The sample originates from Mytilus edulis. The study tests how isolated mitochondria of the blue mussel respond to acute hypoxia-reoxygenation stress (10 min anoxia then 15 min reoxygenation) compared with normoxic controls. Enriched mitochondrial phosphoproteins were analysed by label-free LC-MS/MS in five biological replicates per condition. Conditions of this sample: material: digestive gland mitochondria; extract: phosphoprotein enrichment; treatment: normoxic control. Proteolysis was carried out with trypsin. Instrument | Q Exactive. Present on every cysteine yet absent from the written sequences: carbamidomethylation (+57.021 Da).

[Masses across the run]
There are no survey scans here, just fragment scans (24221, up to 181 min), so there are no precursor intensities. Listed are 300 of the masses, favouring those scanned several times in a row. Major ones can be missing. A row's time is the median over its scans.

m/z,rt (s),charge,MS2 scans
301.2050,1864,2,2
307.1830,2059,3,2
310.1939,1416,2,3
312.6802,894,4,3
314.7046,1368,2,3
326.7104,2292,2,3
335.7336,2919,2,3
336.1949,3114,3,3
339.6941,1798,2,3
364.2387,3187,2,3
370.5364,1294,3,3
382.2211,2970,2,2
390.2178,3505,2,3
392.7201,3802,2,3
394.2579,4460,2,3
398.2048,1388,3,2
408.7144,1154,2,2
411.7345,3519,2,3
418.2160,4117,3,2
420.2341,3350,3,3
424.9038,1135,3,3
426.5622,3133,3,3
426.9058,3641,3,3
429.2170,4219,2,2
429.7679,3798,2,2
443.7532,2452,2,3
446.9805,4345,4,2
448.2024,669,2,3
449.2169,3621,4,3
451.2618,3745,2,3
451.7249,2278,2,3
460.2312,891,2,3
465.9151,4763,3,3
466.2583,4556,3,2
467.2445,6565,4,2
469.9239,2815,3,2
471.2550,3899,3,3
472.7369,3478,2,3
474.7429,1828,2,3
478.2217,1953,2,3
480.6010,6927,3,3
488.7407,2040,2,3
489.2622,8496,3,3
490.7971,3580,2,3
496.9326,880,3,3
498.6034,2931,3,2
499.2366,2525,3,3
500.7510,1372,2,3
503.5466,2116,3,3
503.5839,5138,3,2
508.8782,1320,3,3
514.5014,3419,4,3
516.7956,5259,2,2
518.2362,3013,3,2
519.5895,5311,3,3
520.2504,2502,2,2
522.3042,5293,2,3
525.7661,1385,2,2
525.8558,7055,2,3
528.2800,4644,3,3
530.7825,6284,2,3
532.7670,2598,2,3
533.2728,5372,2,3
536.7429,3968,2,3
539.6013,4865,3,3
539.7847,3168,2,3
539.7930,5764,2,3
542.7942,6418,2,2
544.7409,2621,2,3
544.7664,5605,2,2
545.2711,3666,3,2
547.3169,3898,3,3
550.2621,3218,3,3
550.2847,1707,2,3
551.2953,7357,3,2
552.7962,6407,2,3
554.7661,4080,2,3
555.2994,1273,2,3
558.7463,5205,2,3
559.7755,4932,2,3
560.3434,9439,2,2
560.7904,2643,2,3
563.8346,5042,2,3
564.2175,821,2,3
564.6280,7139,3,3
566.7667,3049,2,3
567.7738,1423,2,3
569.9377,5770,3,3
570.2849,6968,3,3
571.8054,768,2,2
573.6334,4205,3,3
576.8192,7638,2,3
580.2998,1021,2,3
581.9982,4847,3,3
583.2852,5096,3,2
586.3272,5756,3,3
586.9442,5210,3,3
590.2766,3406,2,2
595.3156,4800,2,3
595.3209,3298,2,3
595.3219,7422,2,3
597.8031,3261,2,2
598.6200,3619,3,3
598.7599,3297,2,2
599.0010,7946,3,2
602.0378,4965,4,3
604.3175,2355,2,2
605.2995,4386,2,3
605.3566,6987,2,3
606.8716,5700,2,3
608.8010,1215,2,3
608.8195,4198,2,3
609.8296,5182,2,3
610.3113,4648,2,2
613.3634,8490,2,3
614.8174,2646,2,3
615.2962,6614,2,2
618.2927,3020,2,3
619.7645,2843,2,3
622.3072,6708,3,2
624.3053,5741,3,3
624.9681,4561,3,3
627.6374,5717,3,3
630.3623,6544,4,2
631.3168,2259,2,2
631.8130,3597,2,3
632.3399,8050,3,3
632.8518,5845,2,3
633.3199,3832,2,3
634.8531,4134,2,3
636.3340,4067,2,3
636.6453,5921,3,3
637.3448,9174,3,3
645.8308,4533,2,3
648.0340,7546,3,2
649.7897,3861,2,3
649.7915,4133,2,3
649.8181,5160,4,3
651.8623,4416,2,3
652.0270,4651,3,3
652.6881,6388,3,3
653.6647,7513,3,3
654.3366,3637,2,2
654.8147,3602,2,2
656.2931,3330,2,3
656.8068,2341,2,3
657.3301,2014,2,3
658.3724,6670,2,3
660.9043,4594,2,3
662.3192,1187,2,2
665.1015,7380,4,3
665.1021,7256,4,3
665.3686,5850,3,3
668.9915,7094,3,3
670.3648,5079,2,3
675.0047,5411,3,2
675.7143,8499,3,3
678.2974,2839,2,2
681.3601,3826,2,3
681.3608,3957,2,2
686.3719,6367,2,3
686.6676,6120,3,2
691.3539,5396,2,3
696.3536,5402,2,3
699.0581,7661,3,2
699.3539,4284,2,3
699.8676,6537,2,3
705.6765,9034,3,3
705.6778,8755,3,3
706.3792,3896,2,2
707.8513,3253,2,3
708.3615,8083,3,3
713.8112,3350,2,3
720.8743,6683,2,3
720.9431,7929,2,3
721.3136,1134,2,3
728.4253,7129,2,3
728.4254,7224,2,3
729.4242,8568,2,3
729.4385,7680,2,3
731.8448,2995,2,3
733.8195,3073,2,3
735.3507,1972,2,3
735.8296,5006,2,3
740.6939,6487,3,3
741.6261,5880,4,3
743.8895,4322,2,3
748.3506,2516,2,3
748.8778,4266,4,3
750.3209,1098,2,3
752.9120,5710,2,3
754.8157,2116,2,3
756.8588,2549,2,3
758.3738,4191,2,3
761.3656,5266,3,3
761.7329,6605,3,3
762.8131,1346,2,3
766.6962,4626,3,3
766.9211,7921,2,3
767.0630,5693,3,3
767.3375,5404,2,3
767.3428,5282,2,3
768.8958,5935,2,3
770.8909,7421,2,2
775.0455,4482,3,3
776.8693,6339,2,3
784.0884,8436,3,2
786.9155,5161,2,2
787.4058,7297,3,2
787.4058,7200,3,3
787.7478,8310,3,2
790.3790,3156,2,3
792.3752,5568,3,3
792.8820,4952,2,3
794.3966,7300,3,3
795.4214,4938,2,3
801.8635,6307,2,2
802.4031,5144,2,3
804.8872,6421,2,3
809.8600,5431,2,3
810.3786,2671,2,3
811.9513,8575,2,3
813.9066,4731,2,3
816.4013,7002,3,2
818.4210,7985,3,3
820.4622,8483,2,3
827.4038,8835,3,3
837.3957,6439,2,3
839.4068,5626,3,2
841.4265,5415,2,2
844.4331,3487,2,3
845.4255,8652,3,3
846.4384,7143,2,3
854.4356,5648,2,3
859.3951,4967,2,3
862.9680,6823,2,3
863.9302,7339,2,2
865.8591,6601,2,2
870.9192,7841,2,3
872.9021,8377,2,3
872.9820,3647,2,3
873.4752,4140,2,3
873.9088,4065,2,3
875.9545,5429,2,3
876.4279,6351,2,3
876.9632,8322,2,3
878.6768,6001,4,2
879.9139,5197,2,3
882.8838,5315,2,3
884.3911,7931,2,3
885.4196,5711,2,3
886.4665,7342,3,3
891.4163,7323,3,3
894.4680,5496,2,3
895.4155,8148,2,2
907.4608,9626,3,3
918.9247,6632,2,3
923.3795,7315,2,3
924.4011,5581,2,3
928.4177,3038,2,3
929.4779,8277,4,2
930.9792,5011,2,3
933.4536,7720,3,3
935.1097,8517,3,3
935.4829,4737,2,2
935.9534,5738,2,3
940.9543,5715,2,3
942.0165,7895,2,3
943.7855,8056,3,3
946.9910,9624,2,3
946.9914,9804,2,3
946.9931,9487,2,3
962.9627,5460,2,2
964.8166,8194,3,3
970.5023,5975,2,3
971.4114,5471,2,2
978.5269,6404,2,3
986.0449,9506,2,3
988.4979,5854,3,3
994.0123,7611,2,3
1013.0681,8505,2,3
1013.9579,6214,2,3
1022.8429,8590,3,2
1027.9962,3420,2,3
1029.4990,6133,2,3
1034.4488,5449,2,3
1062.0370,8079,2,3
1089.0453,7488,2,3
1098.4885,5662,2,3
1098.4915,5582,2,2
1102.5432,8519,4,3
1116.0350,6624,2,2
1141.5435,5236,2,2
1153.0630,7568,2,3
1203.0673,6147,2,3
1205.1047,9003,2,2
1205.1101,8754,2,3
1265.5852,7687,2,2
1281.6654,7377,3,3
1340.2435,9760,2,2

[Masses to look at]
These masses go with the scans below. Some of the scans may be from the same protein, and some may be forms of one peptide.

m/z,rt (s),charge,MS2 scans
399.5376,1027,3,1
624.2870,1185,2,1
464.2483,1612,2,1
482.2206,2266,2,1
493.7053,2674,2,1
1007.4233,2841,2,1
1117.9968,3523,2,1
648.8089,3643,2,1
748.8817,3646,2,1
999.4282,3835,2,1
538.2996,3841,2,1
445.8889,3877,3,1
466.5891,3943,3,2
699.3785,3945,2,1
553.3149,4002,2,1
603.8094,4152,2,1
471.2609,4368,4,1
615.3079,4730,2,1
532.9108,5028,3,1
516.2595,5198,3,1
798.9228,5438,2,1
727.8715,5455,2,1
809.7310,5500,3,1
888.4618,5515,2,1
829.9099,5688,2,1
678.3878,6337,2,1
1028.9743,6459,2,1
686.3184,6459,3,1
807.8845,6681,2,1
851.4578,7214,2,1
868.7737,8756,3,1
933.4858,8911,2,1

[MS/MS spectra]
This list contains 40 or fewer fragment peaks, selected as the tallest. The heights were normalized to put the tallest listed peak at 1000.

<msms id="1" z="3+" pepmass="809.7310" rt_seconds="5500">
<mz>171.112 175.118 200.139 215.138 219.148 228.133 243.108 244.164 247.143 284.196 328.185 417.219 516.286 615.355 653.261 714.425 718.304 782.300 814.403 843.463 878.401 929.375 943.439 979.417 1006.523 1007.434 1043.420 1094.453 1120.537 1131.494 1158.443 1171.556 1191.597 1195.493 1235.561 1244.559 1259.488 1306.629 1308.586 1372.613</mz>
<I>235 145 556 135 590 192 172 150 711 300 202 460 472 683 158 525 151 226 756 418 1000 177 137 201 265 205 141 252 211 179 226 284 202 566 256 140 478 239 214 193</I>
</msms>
Interpretation: NINQFIM[+15.9949]DKDANYEVVVGGQR as its M+1 isotope
Est. probability: 0.98
Other contenders: n/a
Source protein: PDPR (MEDL_41293, A0A8S3T426)
Marked peaks:
175.118  y1
417.219  y4
516.286  y5
615.355  y6
714.425  y7
843.463  y8
1006.523  y9
1191.597  y11
1306.629  y12
228.133  b2
1120.537  b9
1235.561  b10
200.139  a2
243.108  internal-GGQ
328.185  internal-EVV

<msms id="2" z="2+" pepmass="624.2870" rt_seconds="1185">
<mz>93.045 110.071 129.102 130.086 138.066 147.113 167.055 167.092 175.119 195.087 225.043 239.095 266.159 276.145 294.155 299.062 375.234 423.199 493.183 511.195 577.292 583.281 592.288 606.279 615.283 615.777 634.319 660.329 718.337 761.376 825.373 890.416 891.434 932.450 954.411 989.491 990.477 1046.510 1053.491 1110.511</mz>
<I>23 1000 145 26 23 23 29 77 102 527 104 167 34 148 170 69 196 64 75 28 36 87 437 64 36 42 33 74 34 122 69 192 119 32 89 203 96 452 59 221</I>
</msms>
Interpretation: HGVETM[+15.9949]SDSLR
Est. probability: 0.99
Other contenders: n/a
Source protein: E1.1.1.30 (MEDL_3187, A0A8S3PUW0)
Marked peaks:
175.119  y1
375.234  y3
577.292  y5
825.373  y7
954.411  y8
1053.491  y9
1110.511  y10
195.087  b2
294.155  b3
423.199  b4
660.329  y6-CH4SO
761.376  y7-CH4SO
890.416  y8-CH4SO
989.491  y9-CH4SO
1046.510  y10-CH4SO
276.145  b3-H2O
167.092  a2
266.159  a3
592.288  precursor-CH4SO++
615.283  precursor-H2O++
615.777  precursor-NH3++
110.071  Imm-H

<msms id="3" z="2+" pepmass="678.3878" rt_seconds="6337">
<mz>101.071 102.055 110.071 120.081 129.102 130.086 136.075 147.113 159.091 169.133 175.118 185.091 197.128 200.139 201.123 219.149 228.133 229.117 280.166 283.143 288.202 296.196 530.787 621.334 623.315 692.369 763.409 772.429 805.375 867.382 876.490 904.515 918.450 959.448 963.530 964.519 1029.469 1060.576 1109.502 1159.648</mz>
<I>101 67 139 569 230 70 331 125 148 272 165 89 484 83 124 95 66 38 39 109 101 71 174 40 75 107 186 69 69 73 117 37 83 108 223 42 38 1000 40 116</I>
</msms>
Interpretation: VPVPSLAAVEAFR
Est. probability: 0.99
Other contenders: n/a
Source protein: Uncharacterized protein (MEDL_8298, A0A8S3QB74)
Marked peaks:
175.118  y1
621.334  y5
692.369  y6
763.409  y7
876.490  y8
963.530  y9
1060.576  y10
530.787  y10++
1159.648  y11
197.128  b2
296.196  b3
169.133  a2
185.091  internal-PS
201.123  internal-SL
229.117  internal-VE
102.055  Imm-E
120.081  Imm-F

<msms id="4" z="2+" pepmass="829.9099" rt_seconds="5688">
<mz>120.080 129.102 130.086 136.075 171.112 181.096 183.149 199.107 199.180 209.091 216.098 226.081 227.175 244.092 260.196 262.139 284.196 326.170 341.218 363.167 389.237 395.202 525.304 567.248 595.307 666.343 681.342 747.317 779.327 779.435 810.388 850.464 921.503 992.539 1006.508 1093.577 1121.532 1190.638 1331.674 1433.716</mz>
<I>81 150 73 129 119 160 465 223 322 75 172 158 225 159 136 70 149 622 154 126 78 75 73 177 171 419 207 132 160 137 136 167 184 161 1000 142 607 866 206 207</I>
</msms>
Interpretation: EPTPIDPVEYEELK
Est. probability: 0.99
Other contenders: n/a
Source protein: Small ribosomal subunit protein mS26 (MEDL_19207, A0A8S3R9F0)
Marked peaks:
260.196  y2
389.237  y3
681.342  y5
810.388  y6
1006.508  y8
1121.532  y9
1331.674  y11
666.343  y11++
129.102  y1-H2O
130.086  y1-NH3
209.091  b2-H2O
199.107  a2
326.170  internal-PID
747.317  internal-PVEYEE
136.075  Imm-Y

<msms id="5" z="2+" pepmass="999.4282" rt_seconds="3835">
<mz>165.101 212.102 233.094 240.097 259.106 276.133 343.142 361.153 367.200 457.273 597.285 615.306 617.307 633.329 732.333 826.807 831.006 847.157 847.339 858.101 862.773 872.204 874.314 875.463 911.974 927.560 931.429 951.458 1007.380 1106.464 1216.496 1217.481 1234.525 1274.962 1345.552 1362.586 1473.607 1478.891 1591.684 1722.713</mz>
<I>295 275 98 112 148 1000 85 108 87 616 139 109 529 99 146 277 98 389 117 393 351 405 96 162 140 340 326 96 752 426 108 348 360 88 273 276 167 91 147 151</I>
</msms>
Interpretation: FQMTQQQVCDDCPNVK
Est. probability: 0.99
Other contenders: n/a
Source protein: DNAJB11 (MEDL_48135, A0A8S3TPG5)
Marked peaks:
457.273  y4
617.307  y5
732.333  y6
1007.380  y8
1106.464  y9
1234.525  y10
1362.586  y11
1591.684  y13
1722.713  y14
276.133  b2
1216.496  y10-H2O
1217.481  y10-NH3
1345.552  y11-NH3
1473.607  y12-NH3
259.106  b2-NH3
212.102  internal-PN
233.094  internal-MT
343.142  internal-QMT-H2O
361.153  internal-QMT

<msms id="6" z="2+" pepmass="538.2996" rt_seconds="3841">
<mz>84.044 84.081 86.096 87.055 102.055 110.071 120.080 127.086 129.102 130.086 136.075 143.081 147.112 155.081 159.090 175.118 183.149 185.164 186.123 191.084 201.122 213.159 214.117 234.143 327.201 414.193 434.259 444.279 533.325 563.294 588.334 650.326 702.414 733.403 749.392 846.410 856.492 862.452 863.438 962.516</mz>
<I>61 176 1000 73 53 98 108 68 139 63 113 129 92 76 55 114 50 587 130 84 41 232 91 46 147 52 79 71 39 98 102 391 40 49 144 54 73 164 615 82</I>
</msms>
Interpretation: IVNVSSVMAR
Est. probability: 0.98
Other contenders: n/a
Source protein: E1.1.1.30 (MEDL_3187, A0A8S3PUW0)
Marked peaks:
175.118  y1
563.294  y5
650.326  y6
749.392  y7
863.438  y8
213.159  b2
327.201  b3
846.410  y8-NH3
185.164  a2
186.123  internal-VN-CO
214.117  internal-VN
86.096  Imm-L/I
87.055  Imm-N

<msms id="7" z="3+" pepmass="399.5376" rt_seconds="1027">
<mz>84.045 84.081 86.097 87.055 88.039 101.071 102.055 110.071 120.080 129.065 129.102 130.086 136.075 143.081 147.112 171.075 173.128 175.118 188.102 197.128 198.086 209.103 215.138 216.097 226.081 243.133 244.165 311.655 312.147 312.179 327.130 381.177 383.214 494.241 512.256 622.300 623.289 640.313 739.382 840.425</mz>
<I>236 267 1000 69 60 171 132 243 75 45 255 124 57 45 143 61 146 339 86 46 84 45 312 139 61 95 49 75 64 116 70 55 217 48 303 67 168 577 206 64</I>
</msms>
Interpretation: LENTVQEAHR
Est. probability: 0.99
Other contenders: n/a
Source protein: SH2 domain-containing protein (MEDL_60493, A0A8S3USY5)
Marked peaks:
175.118  y1
312.179  y2
383.214  y3
512.256  y4
640.313  y5
739.382  y6
840.425  y7
243.133  b2
494.241  y4-H2O
622.300  y5-H2O
623.289  y5-NH3
311.655  y5-H2O++
312.147  y5-NH3++
215.138  a2
188.102  internal-NT-CO
198.086  internal-NT-H2O
209.103  internal-AH
216.097  internal-NT
84.045  Imm-E-H2O
86.097  Imm-L/I
87.055  Imm-N
101.071  Imm-Q
102.055  Imm-E
110.071  Imm-H

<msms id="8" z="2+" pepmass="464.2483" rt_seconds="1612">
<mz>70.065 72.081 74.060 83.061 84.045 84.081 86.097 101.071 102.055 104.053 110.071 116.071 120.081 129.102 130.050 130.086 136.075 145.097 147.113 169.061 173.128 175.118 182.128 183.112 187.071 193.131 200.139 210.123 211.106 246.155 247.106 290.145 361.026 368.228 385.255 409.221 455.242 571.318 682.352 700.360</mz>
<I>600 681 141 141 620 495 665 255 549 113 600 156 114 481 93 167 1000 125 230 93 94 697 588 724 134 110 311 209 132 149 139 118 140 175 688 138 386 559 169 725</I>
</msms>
Interpretation: QVEGEPLR
Est. probability: 0.99
Other contenders: n/a
Source protein: TRIO (MEDL_15684, A0A8S3QWA5)
Marked peaks:
175.118  y1
385.255  y3
571.318  y5
700.360  y6
368.228  y3-NH3
682.352  y6-H2O
210.123  b2-H2O
211.106  b2-NH3
101.071  a1
200.139  a2
455.242  precursor-H2O++
169.061  internal-EG-H2O
187.071  internal-EG
70.065  Imm-P
72.081  Imm-V
84.045  Imm-E-H2O
86.097  Imm-L/I
102.055  Imm-E

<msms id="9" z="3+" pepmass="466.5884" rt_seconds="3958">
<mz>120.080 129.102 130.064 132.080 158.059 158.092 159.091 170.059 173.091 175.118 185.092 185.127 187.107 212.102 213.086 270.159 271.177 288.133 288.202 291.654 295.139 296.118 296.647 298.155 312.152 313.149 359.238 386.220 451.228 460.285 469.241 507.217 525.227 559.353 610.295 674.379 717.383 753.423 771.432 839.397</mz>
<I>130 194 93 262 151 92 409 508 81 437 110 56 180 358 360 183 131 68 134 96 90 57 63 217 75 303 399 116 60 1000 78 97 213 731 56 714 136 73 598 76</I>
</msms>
Interpretation: WKPNTPDVTALR
Est. probability: 0.99
Other contenders: n/a
Source protein: Uncharacterized protein (MEDL_11222, A0A8S3QT49)
Marked peaks:
175.118  y1
288.202  y2
359.238  y3
460.285  y4
559.353  y5
674.379  y6
771.432  y7
386.220  y7++
158.092  b2++
839.397  b7
271.177  y2-NH3
753.423  y7-H2O
298.155  b2-NH3
610.295  b5-NH3
173.091  internal-TA
185.092  internal-PD-CO
185.127  internal-AL
212.102  internal-PN
213.086  internal-PD
295.139  internal-PNT-H2O
312.152  internal-PDV
313.149  internal-PNT
525.227  internal-PNTPD
159.091  Imm-W

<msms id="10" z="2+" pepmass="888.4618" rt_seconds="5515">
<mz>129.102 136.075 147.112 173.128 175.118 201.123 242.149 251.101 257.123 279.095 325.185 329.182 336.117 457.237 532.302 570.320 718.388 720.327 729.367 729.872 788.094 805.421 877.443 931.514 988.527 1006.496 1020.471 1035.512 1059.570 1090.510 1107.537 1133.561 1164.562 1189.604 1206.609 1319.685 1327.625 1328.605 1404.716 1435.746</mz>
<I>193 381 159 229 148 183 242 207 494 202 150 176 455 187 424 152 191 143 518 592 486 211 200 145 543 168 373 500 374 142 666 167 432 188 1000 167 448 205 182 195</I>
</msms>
Interpretation: SIQQIVTNSSWGQSIK
Est. probability: 0.90
Other contenders: n/a
Source protein: Phosphatidate cytidylyltransferase, mitochondrial (MEDL_48241, A0A8S3TYR4)
Marked peaks:
147.112  y1
532.302  y5
718.388  y6
805.421  y7
1006.496  y9
1107.537  y10
1206.609  y11
1319.685  y12
201.123  b2
329.182  b3
457.237  b4
570.320  b5
129.102  y1-H2O
1090.510  y10-NH3
1189.604  y11-NH3
173.128  a2

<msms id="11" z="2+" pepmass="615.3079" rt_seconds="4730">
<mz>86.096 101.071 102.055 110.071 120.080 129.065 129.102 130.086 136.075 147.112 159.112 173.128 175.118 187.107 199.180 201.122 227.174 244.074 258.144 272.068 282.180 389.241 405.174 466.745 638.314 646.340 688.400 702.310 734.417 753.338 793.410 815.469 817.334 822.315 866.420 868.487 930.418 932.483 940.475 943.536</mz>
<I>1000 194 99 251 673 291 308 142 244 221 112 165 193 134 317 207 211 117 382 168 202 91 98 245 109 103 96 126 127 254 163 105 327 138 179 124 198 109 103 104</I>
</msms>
Interpretation: VSLIDM[+15.9949]SSFSK
Est. probability: 0.99
Other contenders: n/a
Source protein: PDPR (MEDL_41293, A0A8S3T426)
Marked peaks:
147.112  y1
702.310  y6
817.334  y7
930.418  y8
187.107  b2
129.102  y1-H2O
130.086  y1-NH3
638.314  y6-CH4SO
753.338  y7-CH4SO
866.420  y8-CH4SO
282.180  b3-H2O
159.112  a2
86.096  Imm-L/I
120.080  Imm-F
Likely also present: QCFFEQIEK [z=2] - y3 389.241, y5 646.340, y6 793.410, y7 940.475

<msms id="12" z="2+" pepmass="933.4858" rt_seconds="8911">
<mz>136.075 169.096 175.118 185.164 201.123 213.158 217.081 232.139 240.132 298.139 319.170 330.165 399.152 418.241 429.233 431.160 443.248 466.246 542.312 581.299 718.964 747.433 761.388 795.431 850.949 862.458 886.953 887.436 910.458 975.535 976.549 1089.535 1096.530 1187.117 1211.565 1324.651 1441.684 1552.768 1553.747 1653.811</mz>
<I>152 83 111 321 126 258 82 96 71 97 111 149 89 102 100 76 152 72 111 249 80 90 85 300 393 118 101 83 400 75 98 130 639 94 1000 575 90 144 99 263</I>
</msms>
Interpretation: LVTDLLDWDTLYVSGR
Est. probability: 0.99
Other contenders: n/a
Source protein: Phosphatidate cytidylyltransferase, mitochondrial (MEDL_48241, A0A8S3TYR4)
Marked peaks:
175.118  y1
232.139  y2
319.170  y3
418.241  y4
581.299  y5
795.431  y7
910.458  y8
1096.530  y9
1211.565  y10
1324.651  y11
1552.768  y13
1653.811  y14
213.158  b2
429.233  b4
542.312  b5
185.164  a2
201.123  internal-VT
217.081  internal-TD
330.165  internal-TDL
443.248  internal-TDLL
136.075  Imm-Y

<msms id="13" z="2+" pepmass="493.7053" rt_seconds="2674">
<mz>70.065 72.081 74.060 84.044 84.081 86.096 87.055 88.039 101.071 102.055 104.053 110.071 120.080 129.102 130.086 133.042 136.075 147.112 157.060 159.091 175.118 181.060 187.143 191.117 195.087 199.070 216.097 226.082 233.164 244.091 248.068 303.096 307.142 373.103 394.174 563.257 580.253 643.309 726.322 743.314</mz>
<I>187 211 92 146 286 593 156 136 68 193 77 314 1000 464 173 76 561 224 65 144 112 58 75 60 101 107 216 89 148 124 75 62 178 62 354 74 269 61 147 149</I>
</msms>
Interpretation: NEYWSCK
Est. probability: 0.99
Other contenders: n/a
Source protein: PDPR (MEDL_41293, A0A8S3T426)
Marked peaks:
147.112  y1
307.142  y2
394.174  y3
580.253  y4
743.314  y5
244.091  b2
129.102  y1-H2O
130.086  y1-NH3
226.082  b2-H2O
87.055  a1
216.097  a2
84.044  Imm-E-H2O
84.081  Imm-K-NH3
102.055  Imm-E
133.042  Imm-C(cam)
136.075  Imm-Y
159.091  Imm-W

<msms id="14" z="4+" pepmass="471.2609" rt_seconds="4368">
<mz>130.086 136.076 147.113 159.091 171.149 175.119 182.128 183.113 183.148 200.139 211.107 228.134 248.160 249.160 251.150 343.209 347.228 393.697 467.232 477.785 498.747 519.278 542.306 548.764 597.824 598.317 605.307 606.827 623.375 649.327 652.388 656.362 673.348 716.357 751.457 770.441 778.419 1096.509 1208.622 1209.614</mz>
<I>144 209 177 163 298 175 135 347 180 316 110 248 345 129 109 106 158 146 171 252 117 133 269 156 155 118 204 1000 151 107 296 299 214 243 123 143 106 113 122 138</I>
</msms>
Interpretation: VQVPLHATEHFYIVTK
Est. probability: 0.99
Other contenders: n/a
Source protein: PDPR (MEDL_41293, A0A8S3T426)
Marked peaks:
147.113  y1
248.160  y2
347.228  y3
623.375  y5
770.441  y6
1208.622  y10
673.348  y11++
778.419  y13++
519.278  y13+++
228.134  b2
130.086  y1-NH3
211.107  b2-NH3
200.139  a2
649.327  internal-PLHATE
136.076  Imm-Y

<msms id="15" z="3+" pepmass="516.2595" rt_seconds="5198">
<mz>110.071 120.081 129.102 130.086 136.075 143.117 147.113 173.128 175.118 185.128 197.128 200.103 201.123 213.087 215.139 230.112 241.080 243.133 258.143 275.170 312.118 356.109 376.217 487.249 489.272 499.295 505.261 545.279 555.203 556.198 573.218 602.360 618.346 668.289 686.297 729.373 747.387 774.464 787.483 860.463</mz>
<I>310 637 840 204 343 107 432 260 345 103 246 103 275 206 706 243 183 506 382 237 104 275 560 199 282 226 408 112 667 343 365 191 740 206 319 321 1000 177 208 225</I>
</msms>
Interpretation: QAEEDLIELETQK as its M+1 isotope
Est. probability: 0.99
Other contenders: n/a
Source protein: Small ribosomal subunit protein mS26 (MEDL_19207, A0A8S3R9F0)
Marked peaks:
147.113  y1
275.170  y2
376.217  y3
505.261  y4
618.346  y5
747.387  y6
860.463  y7
200.103  b2
573.218  b5
686.297  b6
129.102  y1-H2O
130.086  y1-NH3
258.143  y2-NH3
487.249  y4-H2O
729.373  y6-H2O
312.118  b3-NH3
555.203  b5-H2O
668.289  b6-H2O
215.139  internal-IE-CO
230.112  internal-TQ
243.133  internal-IE

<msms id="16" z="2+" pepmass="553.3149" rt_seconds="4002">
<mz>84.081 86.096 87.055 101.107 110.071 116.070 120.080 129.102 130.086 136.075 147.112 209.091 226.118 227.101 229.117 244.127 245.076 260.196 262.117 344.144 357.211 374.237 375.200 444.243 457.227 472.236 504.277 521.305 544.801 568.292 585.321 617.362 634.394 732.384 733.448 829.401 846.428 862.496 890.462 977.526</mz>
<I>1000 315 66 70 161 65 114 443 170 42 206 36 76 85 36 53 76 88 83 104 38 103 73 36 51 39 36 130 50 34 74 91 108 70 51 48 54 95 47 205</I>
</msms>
Interpretation: ESGVVIFNLK
Est. probability: 0.99
Other contenders: n/a
Source protein: COL6A (MEDL_65096, A0A8S3V6X8)
Marked peaks:
147.112  y1
260.196  y2
374.237  y3
521.305  y4
634.394  y5
733.448  y6
472.236  b5
585.321  b6
732.384  b7
846.428  b8
129.102  y1-H2O
130.086  y1-NH3
357.211  y3-NH3
504.277  y4-NH3
617.362  y5-NH3
829.401  b8-NH3
444.243  a5
544.801  precursor-NH3++
226.118  internal-SGV-H2O
244.127  internal-SGV
375.200  internal-IFN
84.081  Imm-K-NH3
86.096  Imm-L/I
87.055  Imm-N
101.107  Imm-K
120.080  Imm-F

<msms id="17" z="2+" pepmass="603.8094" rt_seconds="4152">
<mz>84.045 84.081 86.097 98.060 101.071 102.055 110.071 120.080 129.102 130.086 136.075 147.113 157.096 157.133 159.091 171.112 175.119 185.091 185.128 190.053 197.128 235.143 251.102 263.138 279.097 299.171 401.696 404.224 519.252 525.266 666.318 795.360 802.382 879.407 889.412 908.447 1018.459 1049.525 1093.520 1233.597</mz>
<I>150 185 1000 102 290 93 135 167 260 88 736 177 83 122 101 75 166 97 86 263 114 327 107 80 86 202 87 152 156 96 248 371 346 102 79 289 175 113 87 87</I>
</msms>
Interpretation: LGQIEFDQTR
Est. probability: 0.99
Other contenders: n/a
Source protein: Uncharacterized protein (MEDL_8298, A0A8S3QB74)
Marked peaks:
175.119  y1
404.224  y3
519.252  y4
666.318  y5
795.360  y6
908.447  y7
1093.520  y9
171.112  b2
299.171  b3
84.045  Imm-E-H2O
86.097  Imm-L/I
101.071  Imm-Q
102.055  Imm-E
120.080  Imm-F

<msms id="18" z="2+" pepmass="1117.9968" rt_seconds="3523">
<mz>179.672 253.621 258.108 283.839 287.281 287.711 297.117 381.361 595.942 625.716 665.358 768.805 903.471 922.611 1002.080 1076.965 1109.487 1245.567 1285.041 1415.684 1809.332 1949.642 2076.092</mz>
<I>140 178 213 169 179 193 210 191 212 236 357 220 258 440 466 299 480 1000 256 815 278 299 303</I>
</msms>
Interpretation: QGQEEM[+15.9949]TGISSQYDFENKK
Est. probability: 0.60
Other contenders: something else (confidence 0.40)
Source protein: Uncharacterized protein (MEDL_11222, A0A8S3QT49), if the peptide is right
Marked peaks:
665.358  y5
1245.567  y10
1415.684  y12
297.117  b3-NH3
1109.487  precursor-NH3++

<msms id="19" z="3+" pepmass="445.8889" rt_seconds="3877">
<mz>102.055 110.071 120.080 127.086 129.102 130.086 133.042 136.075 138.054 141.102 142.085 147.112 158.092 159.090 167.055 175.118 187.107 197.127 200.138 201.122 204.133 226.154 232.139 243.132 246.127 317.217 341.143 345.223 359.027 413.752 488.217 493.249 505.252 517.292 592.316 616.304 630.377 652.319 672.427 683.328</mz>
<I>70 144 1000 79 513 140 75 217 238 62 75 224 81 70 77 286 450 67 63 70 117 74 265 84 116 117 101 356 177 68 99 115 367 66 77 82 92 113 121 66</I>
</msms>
Interpretation: DVKPENFCIGR as its M+1 isotope
Est. probability: 0.99
Other contenders: n/a
Source protein: non-specific serine/threonine protein kinase (MEDL_5846, A0A8S3Q2D1)
Marked peaks:
175.118  y1
232.139  y2
345.223  y3
505.252  y4
652.319  y5
683.328  b6
158.092  y1-NH3
488.217  y8-NH3++
187.107  a2
226.154  internal-KP
341.143  internal-PEN
102.055  Imm-E
120.080  Imm-F
133.042  Imm-C(cam)

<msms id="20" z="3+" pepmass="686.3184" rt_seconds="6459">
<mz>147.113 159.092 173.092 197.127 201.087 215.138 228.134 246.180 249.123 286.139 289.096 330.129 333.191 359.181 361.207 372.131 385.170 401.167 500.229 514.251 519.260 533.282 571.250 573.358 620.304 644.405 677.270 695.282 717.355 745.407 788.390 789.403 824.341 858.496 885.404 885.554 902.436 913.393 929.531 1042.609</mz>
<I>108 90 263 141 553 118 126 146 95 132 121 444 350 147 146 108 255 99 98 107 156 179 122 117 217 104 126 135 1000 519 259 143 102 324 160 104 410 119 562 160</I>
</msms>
Interpretation: ASFCQTFAEINAPTGEWK
Est. probability: 0.99
Other contenders: n/a
Source protein: Uncharacterized protein (MEDL_11222, A0A8S3QT49)
Marked peaks:
147.113  y1
333.191  y2
519.260  y4
620.304  y5
717.355  y6
359.181  y6++
788.390  y7
902.436  y8
695.282  b6
913.393  b8
885.404  y8-NH3
677.270  b6-H2O
824.341  b7-H2O
385.170  internal-PTGE
571.250  internal-PTGEW
159.092  Imm-W

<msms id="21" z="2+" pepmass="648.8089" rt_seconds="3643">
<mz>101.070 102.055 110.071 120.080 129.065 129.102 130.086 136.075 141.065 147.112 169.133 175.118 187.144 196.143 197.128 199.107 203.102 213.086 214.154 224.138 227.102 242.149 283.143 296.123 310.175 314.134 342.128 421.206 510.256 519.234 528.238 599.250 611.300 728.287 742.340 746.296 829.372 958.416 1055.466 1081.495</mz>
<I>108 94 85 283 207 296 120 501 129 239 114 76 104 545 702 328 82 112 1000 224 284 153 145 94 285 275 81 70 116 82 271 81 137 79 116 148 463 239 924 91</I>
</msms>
Interpretation: QLPESMTAEYK
Est. probability: 0.99
Other contenders: n/a
Source protein: Uncharacterized protein (MEDL_11222, A0A8S3QT49)
Marked peaks:
147.112  y1
310.175  y2
510.256  y4
611.300  y5
742.340  y6
829.372  y7
958.416  y8
1055.466  y9
528.238  y9++
242.149  b2
129.102  y1-H2O
130.086  y1-NH3
421.206  y3-H2O
519.234  y9-H2O++
224.138  b2-H2O
101.070  a1
214.154  a2
199.107  internal-PE-CO
227.102  internal-PE
296.123  internal-PES-H2O
314.134  internal-PES
102.055  Imm-E
136.075  Imm-Y

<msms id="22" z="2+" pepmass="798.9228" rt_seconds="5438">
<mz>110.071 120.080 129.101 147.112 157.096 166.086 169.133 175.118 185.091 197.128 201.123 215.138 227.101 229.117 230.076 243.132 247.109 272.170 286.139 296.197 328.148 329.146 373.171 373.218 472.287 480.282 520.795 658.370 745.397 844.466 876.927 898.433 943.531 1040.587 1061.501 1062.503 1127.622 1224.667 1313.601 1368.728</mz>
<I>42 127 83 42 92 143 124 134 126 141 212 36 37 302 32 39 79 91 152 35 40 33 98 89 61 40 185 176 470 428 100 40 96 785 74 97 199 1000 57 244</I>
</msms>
Interpretation: VEGSPSPVVSWVTPR
Est. probability: 0.99
Other contenders: n/a
Source protein: Ig-like domain-containing protein (MEDL_61772, A0A8S3V8H0)
Marked peaks:
175.118  y1
272.170  y2
373.218  y3
472.287  y4
658.370  y5
745.397  y6
844.466  y7
943.531  y8
1040.587  y9
520.795  y9++
1127.622  y10
1224.667  y11
1368.728  y13
229.117  b2
286.139  b3
373.171  b4
201.123  a2
157.096  internal-SP-CO
169.133  internal-PV-CO
185.091  internal-SP
197.128  internal-PV
296.197  internal-PVV
329.146  internal-GSPS
480.282  internal-PSPVV

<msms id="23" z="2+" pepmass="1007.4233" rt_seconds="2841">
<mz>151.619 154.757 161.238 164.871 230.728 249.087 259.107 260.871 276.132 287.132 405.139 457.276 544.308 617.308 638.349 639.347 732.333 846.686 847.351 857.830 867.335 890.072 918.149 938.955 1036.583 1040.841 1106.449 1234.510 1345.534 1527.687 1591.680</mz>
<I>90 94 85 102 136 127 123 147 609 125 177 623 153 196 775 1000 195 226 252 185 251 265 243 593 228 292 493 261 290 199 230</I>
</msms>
Against scan 5, this peptide measures about 15.99 Da heavier. The peaks in common include that scan's b2, y4, y5, y6, y9, y10 and y13.
Interpretation: FQM[+15.9949]TQQQVCDDCPNVK
Est. probability: 0.99
Other contenders: n/a
Source protein: DNAJB11 (MEDL_48135, A0A8S3TPG5)
Marked peaks:
457.276  y4
617.308  y5
732.333  y6
847.351  y7
1106.449  y9
1234.510  y10
1591.680  y13
276.132  b2
1345.534  y11-NH3
259.107  b2-NH3

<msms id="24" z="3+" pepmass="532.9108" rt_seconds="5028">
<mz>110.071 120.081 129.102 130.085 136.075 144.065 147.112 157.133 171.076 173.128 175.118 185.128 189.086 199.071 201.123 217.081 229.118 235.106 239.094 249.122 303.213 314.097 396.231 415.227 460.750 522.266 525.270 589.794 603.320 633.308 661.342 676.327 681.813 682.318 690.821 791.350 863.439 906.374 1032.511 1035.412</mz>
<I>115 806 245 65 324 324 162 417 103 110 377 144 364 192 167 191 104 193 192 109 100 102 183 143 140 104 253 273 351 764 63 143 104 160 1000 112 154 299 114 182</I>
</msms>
Interpretation: DTDSEEELREAFR
Est. probability: 0.50
Other contenders: DTDSEEEIREAFR (confidence 0.50)
The sequence fits with Ile and with Leu.
Source protein: CALM (MEDL_22761, A0A8S3RP42)
Marked peaks, assuming the first:
175.118  y1
522.266  y4
396.231  y6++
460.750  y7++
525.270  y8++
589.794  y9++
633.308  y10++
690.821  y11++
217.081  b2
661.342  y5-NH3
1032.511  y8-NH3
681.813  y11-H2O++
199.071  b2-H2O
314.097  b3-H2O
189.086  a2
120.081  Imm-F
682.318  y11-H2O++ iso1

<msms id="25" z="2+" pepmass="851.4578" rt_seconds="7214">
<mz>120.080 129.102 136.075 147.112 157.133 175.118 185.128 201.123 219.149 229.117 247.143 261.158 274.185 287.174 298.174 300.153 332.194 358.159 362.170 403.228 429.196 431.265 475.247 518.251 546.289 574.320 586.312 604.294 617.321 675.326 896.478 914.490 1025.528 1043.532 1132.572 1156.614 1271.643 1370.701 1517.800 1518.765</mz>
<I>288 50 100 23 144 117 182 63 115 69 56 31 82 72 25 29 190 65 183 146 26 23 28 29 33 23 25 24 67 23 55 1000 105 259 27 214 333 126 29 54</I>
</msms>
Interpretation: AIFVDLEPTVVDEVR
Est. probability: 0.99
Other contenders: n/a
Source protein: Tubulin alpha chain (MEDL_28900, A0A8S3S222)
Marked peaks:
175.118  y1
274.185  y2
403.228  y3
518.251  y4
617.321  y5
914.490  y8
1043.532  y9
1156.614  y10
1271.643  y11
1370.701  y12
185.128  b2
332.194  b3
431.265  b4
546.289  b5
896.478  y8-H2O
1025.528  y9-H2O
157.133  a2
201.123  internal-TV
219.149  internal-FV-CO
229.117  internal-DL
247.143  internal-FV
261.158  internal-IF
298.174  internal-PTV
358.159  internal-DLE
362.170  internal-FVD
120.080  Imm-F

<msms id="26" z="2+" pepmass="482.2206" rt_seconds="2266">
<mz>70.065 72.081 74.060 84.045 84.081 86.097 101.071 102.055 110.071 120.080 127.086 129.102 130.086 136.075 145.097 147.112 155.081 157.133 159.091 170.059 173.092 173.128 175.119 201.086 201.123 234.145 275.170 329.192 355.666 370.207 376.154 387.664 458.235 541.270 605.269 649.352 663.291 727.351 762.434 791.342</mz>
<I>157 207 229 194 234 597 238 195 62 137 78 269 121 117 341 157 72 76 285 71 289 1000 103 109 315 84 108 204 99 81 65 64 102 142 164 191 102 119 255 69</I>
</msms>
Interpretation: TAWM[+15.9949]EPGR
Est. probability: 0.99
Other contenders: n/a
Source protein: PrlC (MEDL_37954, A0A8S3SVN8)
Marked peaks:
175.119  y1
329.192  y3
458.235  y4
605.269  y5
791.342  y6
173.092  b2
541.270  y5-CH4SO
727.351  y6-CH4SO
387.664  y6-NH3++
155.081  b2-H2O
74.060  a1
145.097  a2
70.065  Imm-P
84.045  Imm-E-H2O
102.055  Imm-E
159.091  Imm-W

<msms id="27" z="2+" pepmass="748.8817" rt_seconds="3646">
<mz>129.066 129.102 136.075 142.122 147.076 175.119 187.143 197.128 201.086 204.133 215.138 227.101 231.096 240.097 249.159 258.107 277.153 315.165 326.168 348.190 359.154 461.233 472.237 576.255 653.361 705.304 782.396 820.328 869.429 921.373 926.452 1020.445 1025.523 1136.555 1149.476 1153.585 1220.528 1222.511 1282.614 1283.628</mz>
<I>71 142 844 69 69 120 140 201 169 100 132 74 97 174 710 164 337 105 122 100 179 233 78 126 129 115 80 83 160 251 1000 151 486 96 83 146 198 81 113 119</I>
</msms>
Interpretation: ITEQVGSETYITR
Est. probability: 0.99
Other contenders: n/a
Source protein: Protein sleepless (MEDL_60215, A0A8S3V218)
Marked peaks:
175.119  y1
653.361  y5
782.396  y6
869.429  y7
926.452  y8
1025.523  y9
1153.585  y10
1282.614  y11
215.138  b2
472.237  b4
1136.555  y10-NH3
197.128  b2-H2O
326.168  b3-H2O
187.143  a2
231.096  internal-TE
240.097  internal-EQ-H2O
258.107  internal-EQ
359.154  internal-TEQ
136.075  Imm-Y
1283.628  y11 iso1
Likely also present: YLAEVTDEDGAEGK [z=2] - y2 204.133, b2 277.153, b3 348.190, y5 461.233, y7 705.304, y8 820.328, y9 921.373, y10 1020.445, y12 1220.528

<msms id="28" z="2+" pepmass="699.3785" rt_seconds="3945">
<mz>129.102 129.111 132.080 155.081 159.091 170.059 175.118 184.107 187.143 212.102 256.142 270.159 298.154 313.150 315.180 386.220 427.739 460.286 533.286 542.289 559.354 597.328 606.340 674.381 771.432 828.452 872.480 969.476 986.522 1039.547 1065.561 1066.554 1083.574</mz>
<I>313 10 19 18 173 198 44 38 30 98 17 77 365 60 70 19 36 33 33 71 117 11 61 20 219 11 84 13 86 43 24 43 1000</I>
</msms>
The same neutral mass as scan 9, in a different charge state and at about the same time. The peaks in common include scan 9's y1, y4, y5, y6, y7 and y7++.
Interpretation: WKPNTPDVTALR
Est. probability: 0.99
Other contenders: n/a
Source protein: Uncharacterized protein (MEDL_11222, A0A8S3QT49)
Marked peaks:
175.118  y1
460.286  y4
559.354  y5
674.381  y6
771.432  y7
386.220  y7++
872.480  y8
986.522  y9
1083.574  y10
542.289  y10++
606.340  y11++
315.180  b2
427.739  y8-H2O++
1065.561  y10-H2O
1066.554  y10-NH3
533.286  y10-H2O++
597.328  y11-H2O++
298.154  b2-NH3
184.107  internal-PN-CO
212.102  internal-PN
313.150  internal-PNT
129.111  Imm-R
159.091  Imm-W

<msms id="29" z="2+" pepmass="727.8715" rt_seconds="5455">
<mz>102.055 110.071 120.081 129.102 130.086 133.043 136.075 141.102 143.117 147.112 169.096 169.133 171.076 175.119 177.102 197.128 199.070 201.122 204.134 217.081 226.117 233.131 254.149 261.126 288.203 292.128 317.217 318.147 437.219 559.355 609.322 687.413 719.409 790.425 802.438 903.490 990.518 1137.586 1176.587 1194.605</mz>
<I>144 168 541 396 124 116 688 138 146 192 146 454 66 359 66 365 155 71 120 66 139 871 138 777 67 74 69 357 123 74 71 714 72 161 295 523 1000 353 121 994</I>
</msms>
Interpretation: M[+15.9949]LGFSTDGATAVLR
Est. probability: 0.99
Other contenders: n/a
Source protein: DMBT1 (MEDL_49993, A0A8S3U250)
Marked peaks:
175.119  y1
288.203  y2
559.355  y5
687.413  y7
802.438  y8
903.490  y9
990.518  y10
1137.586  y11
1194.605  y12
261.126  b2
318.147  b3
1176.587  y12-H2O
197.128  b2-CH4SO
254.149  b3-CH4SO
233.131  a2
199.070  internal-TD-H2O
217.081  internal-TD
292.128  internal-GFS
120.081  Imm-F

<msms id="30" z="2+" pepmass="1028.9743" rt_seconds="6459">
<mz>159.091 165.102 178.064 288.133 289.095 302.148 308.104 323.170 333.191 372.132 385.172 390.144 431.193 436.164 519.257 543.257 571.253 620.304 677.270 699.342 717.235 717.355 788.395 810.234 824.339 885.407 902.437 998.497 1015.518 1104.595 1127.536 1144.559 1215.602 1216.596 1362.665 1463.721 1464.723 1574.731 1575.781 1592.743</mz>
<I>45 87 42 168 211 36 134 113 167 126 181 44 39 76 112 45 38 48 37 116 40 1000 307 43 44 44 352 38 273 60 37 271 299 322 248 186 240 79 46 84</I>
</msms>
Same neutral mass as scan 20, at another charge and at about the same time. The peaks in common include scan 20's y2, y4, y5, y6, y7 and y8.
Interpretation: ASFCQTFAEINAPTGEWK
Est. probability: 0.99
Other contenders: n/a
Source protein: Uncharacterized protein (MEDL_11222, A0A8S3QT49)
Marked peaks:
333.191  y2
519.257  y4
620.304  y5
717.355  y6
788.395  y7
902.437  y8
1015.518  y9
1144.559  y10
1215.602  y11
1362.665  y12
1463.721  y13
699.342  y6-H2O
885.407  y8-NH3
998.497  y9-NH3
1127.536  y10-NH3
1574.731  y14-NH3
288.133  b3-H2O
677.270  b6-H2O
824.339  b7-H2O
289.095  internal-CQ
308.104  internal-FC
372.132  internal-CQT-H2O
385.172  internal-PTGE
390.144  internal-CQT
436.164  internal-FCQ
571.253  internal-PTGEW
159.091  Imm-W
1216.596  y11 iso1
1464.723  y13 iso1

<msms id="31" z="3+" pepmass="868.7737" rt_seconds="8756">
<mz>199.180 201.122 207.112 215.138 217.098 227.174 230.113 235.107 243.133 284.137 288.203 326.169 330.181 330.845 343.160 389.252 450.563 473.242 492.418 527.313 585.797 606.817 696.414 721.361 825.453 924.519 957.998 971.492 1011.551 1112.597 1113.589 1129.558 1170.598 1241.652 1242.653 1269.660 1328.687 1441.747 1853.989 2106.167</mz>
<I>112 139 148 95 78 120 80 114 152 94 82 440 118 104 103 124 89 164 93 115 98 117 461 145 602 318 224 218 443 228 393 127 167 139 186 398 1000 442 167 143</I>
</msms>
Interpretation: FSIDNNPLDFLSETSVEGLHTLR
Est. probability: 0.99
Other contenders: n/a
Source protein: Uncharacterized protein (MEDL_36262, A0A8S3SMJ9)
Marked peaks:
288.203  y2
389.252  y3
696.414  y6
825.453  y7
924.519  y8
1011.551  y9
1112.597  y10
1241.652  y11
1328.687  y12
1441.747  y13
235.107  b2
217.098  b2-H2O
330.181  b3-H2O
207.112  a2
201.122  internal-SI
215.138  internal-TL
326.169  internal-PLD
343.160  internal-IDN
473.242  internal-PLDF
1242.653  y11 iso1

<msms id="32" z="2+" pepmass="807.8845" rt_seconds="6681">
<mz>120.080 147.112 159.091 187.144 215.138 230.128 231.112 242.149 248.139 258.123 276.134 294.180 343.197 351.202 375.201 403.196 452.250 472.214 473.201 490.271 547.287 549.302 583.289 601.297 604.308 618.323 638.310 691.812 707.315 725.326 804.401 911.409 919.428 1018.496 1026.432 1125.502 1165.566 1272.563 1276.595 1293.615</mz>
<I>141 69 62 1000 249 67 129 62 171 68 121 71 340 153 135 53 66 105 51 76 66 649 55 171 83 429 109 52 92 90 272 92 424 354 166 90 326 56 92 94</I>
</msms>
Interpretation: unknown

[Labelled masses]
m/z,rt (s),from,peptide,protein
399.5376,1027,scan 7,LENTVQEAHR,SH2 domain-containing protein (A0A8S3USY5)
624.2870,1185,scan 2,HGVETM[+15.9949]SDSLR,E1.1.1.30 (A0A8S3PUW0)
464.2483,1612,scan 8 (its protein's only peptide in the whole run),QVEGEPLR,TRIO (A0A8S3QWA5) (rests on one peptide)
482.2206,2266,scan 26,TAWM[+15.9949]EPGR,PrlC (A0A8S3SVN8)
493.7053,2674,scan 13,NEYWSCK,PDPR (A0A8S3T426)
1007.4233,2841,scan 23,FQM[+15.9949]TQQQVCDDCPNVK,DNAJB11 (A0A8S3TPG5)
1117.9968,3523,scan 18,QGQEEM[+15.9949]TGISSQYDFENKK (uncertain),"Uncharacterized protein (A0A8S3QT49), if the peptide is right"
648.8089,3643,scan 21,QLPESMTAEYK,Uncharacterized protein (A0A8S3QT49)
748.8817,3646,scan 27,ITEQVGSETYITR,Protein sleepless (A0A8S3V218)
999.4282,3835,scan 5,FQMTQQQVCDDCPNVK,DNAJB11 (A0A8S3TPG5)
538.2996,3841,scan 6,IVNVSSVMAR,E1.1.1.30 (A0A8S3PUW0)
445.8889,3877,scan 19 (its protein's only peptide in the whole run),DVKPENFCIGR as its M+1 isotope,non-specific serine/threonine protein kinase (A0A8S3Q2D1) (rests on one peptide)
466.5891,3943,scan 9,WKPNTPDVTALR,Uncharacterized protein (A0A8S3QT49)
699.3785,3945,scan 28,WKPNTPDVTALR,Uncharacterized protein (A0A8S3QT49)
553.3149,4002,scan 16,ESGVVIFNLK,COL6A (A0A8S3V6X8)
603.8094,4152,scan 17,LGQIEFDQTR,Uncharacterized protein (A0A8S3QB74)
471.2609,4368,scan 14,VQVPLHATEHFYIVTK,PDPR (A0A8S3T426)
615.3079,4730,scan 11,VSLIDM[+15.9949]SSFSK,PDPR (A0A8S3T426)
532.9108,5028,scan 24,DTDSEEELREAFR (I or L uncertain),CALM (A0A8S3RP42)
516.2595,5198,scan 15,QAEEDLIELETQK as its M+1 isotope,Small ribosomal subunit protein mS26 (A0A8S3R9F0)
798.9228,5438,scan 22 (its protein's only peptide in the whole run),VEGSPSPVVSWVTPR,Ig-like domain-containing protein (A0A8S3V8H0) (rests on one peptide)
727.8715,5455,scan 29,M[+15.9949]LGFSTDGATAVLR,DMBT1 (A0A8S3U250)
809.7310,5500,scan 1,NINQFIM[+15.9949]DKDANYEVVVGGQR as its M+1 isotope,PDPR (A0A8S3T426)
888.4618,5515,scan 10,SIQQIVTNSSWGQSIK,"Phosphatidate cytidylyltransferase, mitochondrial (A0A8S3TYR4)"
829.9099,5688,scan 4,EPTPIDPVEYEELK,Small ribosomal subunit protein mS26 (A0A8S3R9F0)
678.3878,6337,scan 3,VPVPSLAAVEAFR,Uncharacterized protein (A0A8S3QB74)
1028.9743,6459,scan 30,ASFCQTFAEINAPTGEWK,Uncharacterized protein (A0A8S3QT49)
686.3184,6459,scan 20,ASFCQTFAEINAPTGEWK,Uncharacterized protein (A0A8S3QT49)
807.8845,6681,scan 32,unassigned,-
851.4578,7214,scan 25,AIFVDLEPTVVDEVR,Tubulin alpha chain (A0A8S3S222)
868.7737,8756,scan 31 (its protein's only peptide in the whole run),FSIDNNPLDFLSETSVEGLHTLR,Uncharacterized protein (A0A8S3SMJ9) (rests on one peptide)
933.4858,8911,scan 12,LVTDLLDWDTLYVSGR,"Phosphatidate cytidylyltransferase, mitochondrial (A0A8S3TYR4)"

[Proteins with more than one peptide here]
- Scans 1, 11, 13 and 14: 4 peptides of PDPR (MEDL_41293, A0A8S3T426). These scans cover residues 177-192, 331-337, 340-350 and 500-520 of its 547 residues.
- Scans 2 and 6: 2 peptides of E1.1.1.30 (MEDL_3187, A0A8S3PUW0). These scans cover residues 147-156 and 170-180 of its 322 residues.
- Scans 3 and 17: 2 peptides of Uncharacterized protein (MEDL_8298, A0A8S3QB74). These scans cover residues 585-594 and 744-756 of its 1102 residues.
- Scans 4 and 15: 2 peptides of Small ribosomal subunit protein mS26 (MEDL_19207, A0A8S3R9F0). These scans cover residues 50-63 and 124-136 of its 167 residues.
- Scans 9, 20, 21, 28 and 30: 3 peptides of Uncharacterized protein (MEDL_11222, A0A8S3QT49). These scans cover residues 463-474, 495-512 and 540-550 of its 1413 residues. Scan 18 may belong here too.
- Scans 10 and 12: 2 peptides of Phosphatidate cytidylyltransferase, mitochondrial (MEDL_48241, A0A8S3TYR4). These scans cover residues 128-143 and 302-317 of its 770 residues.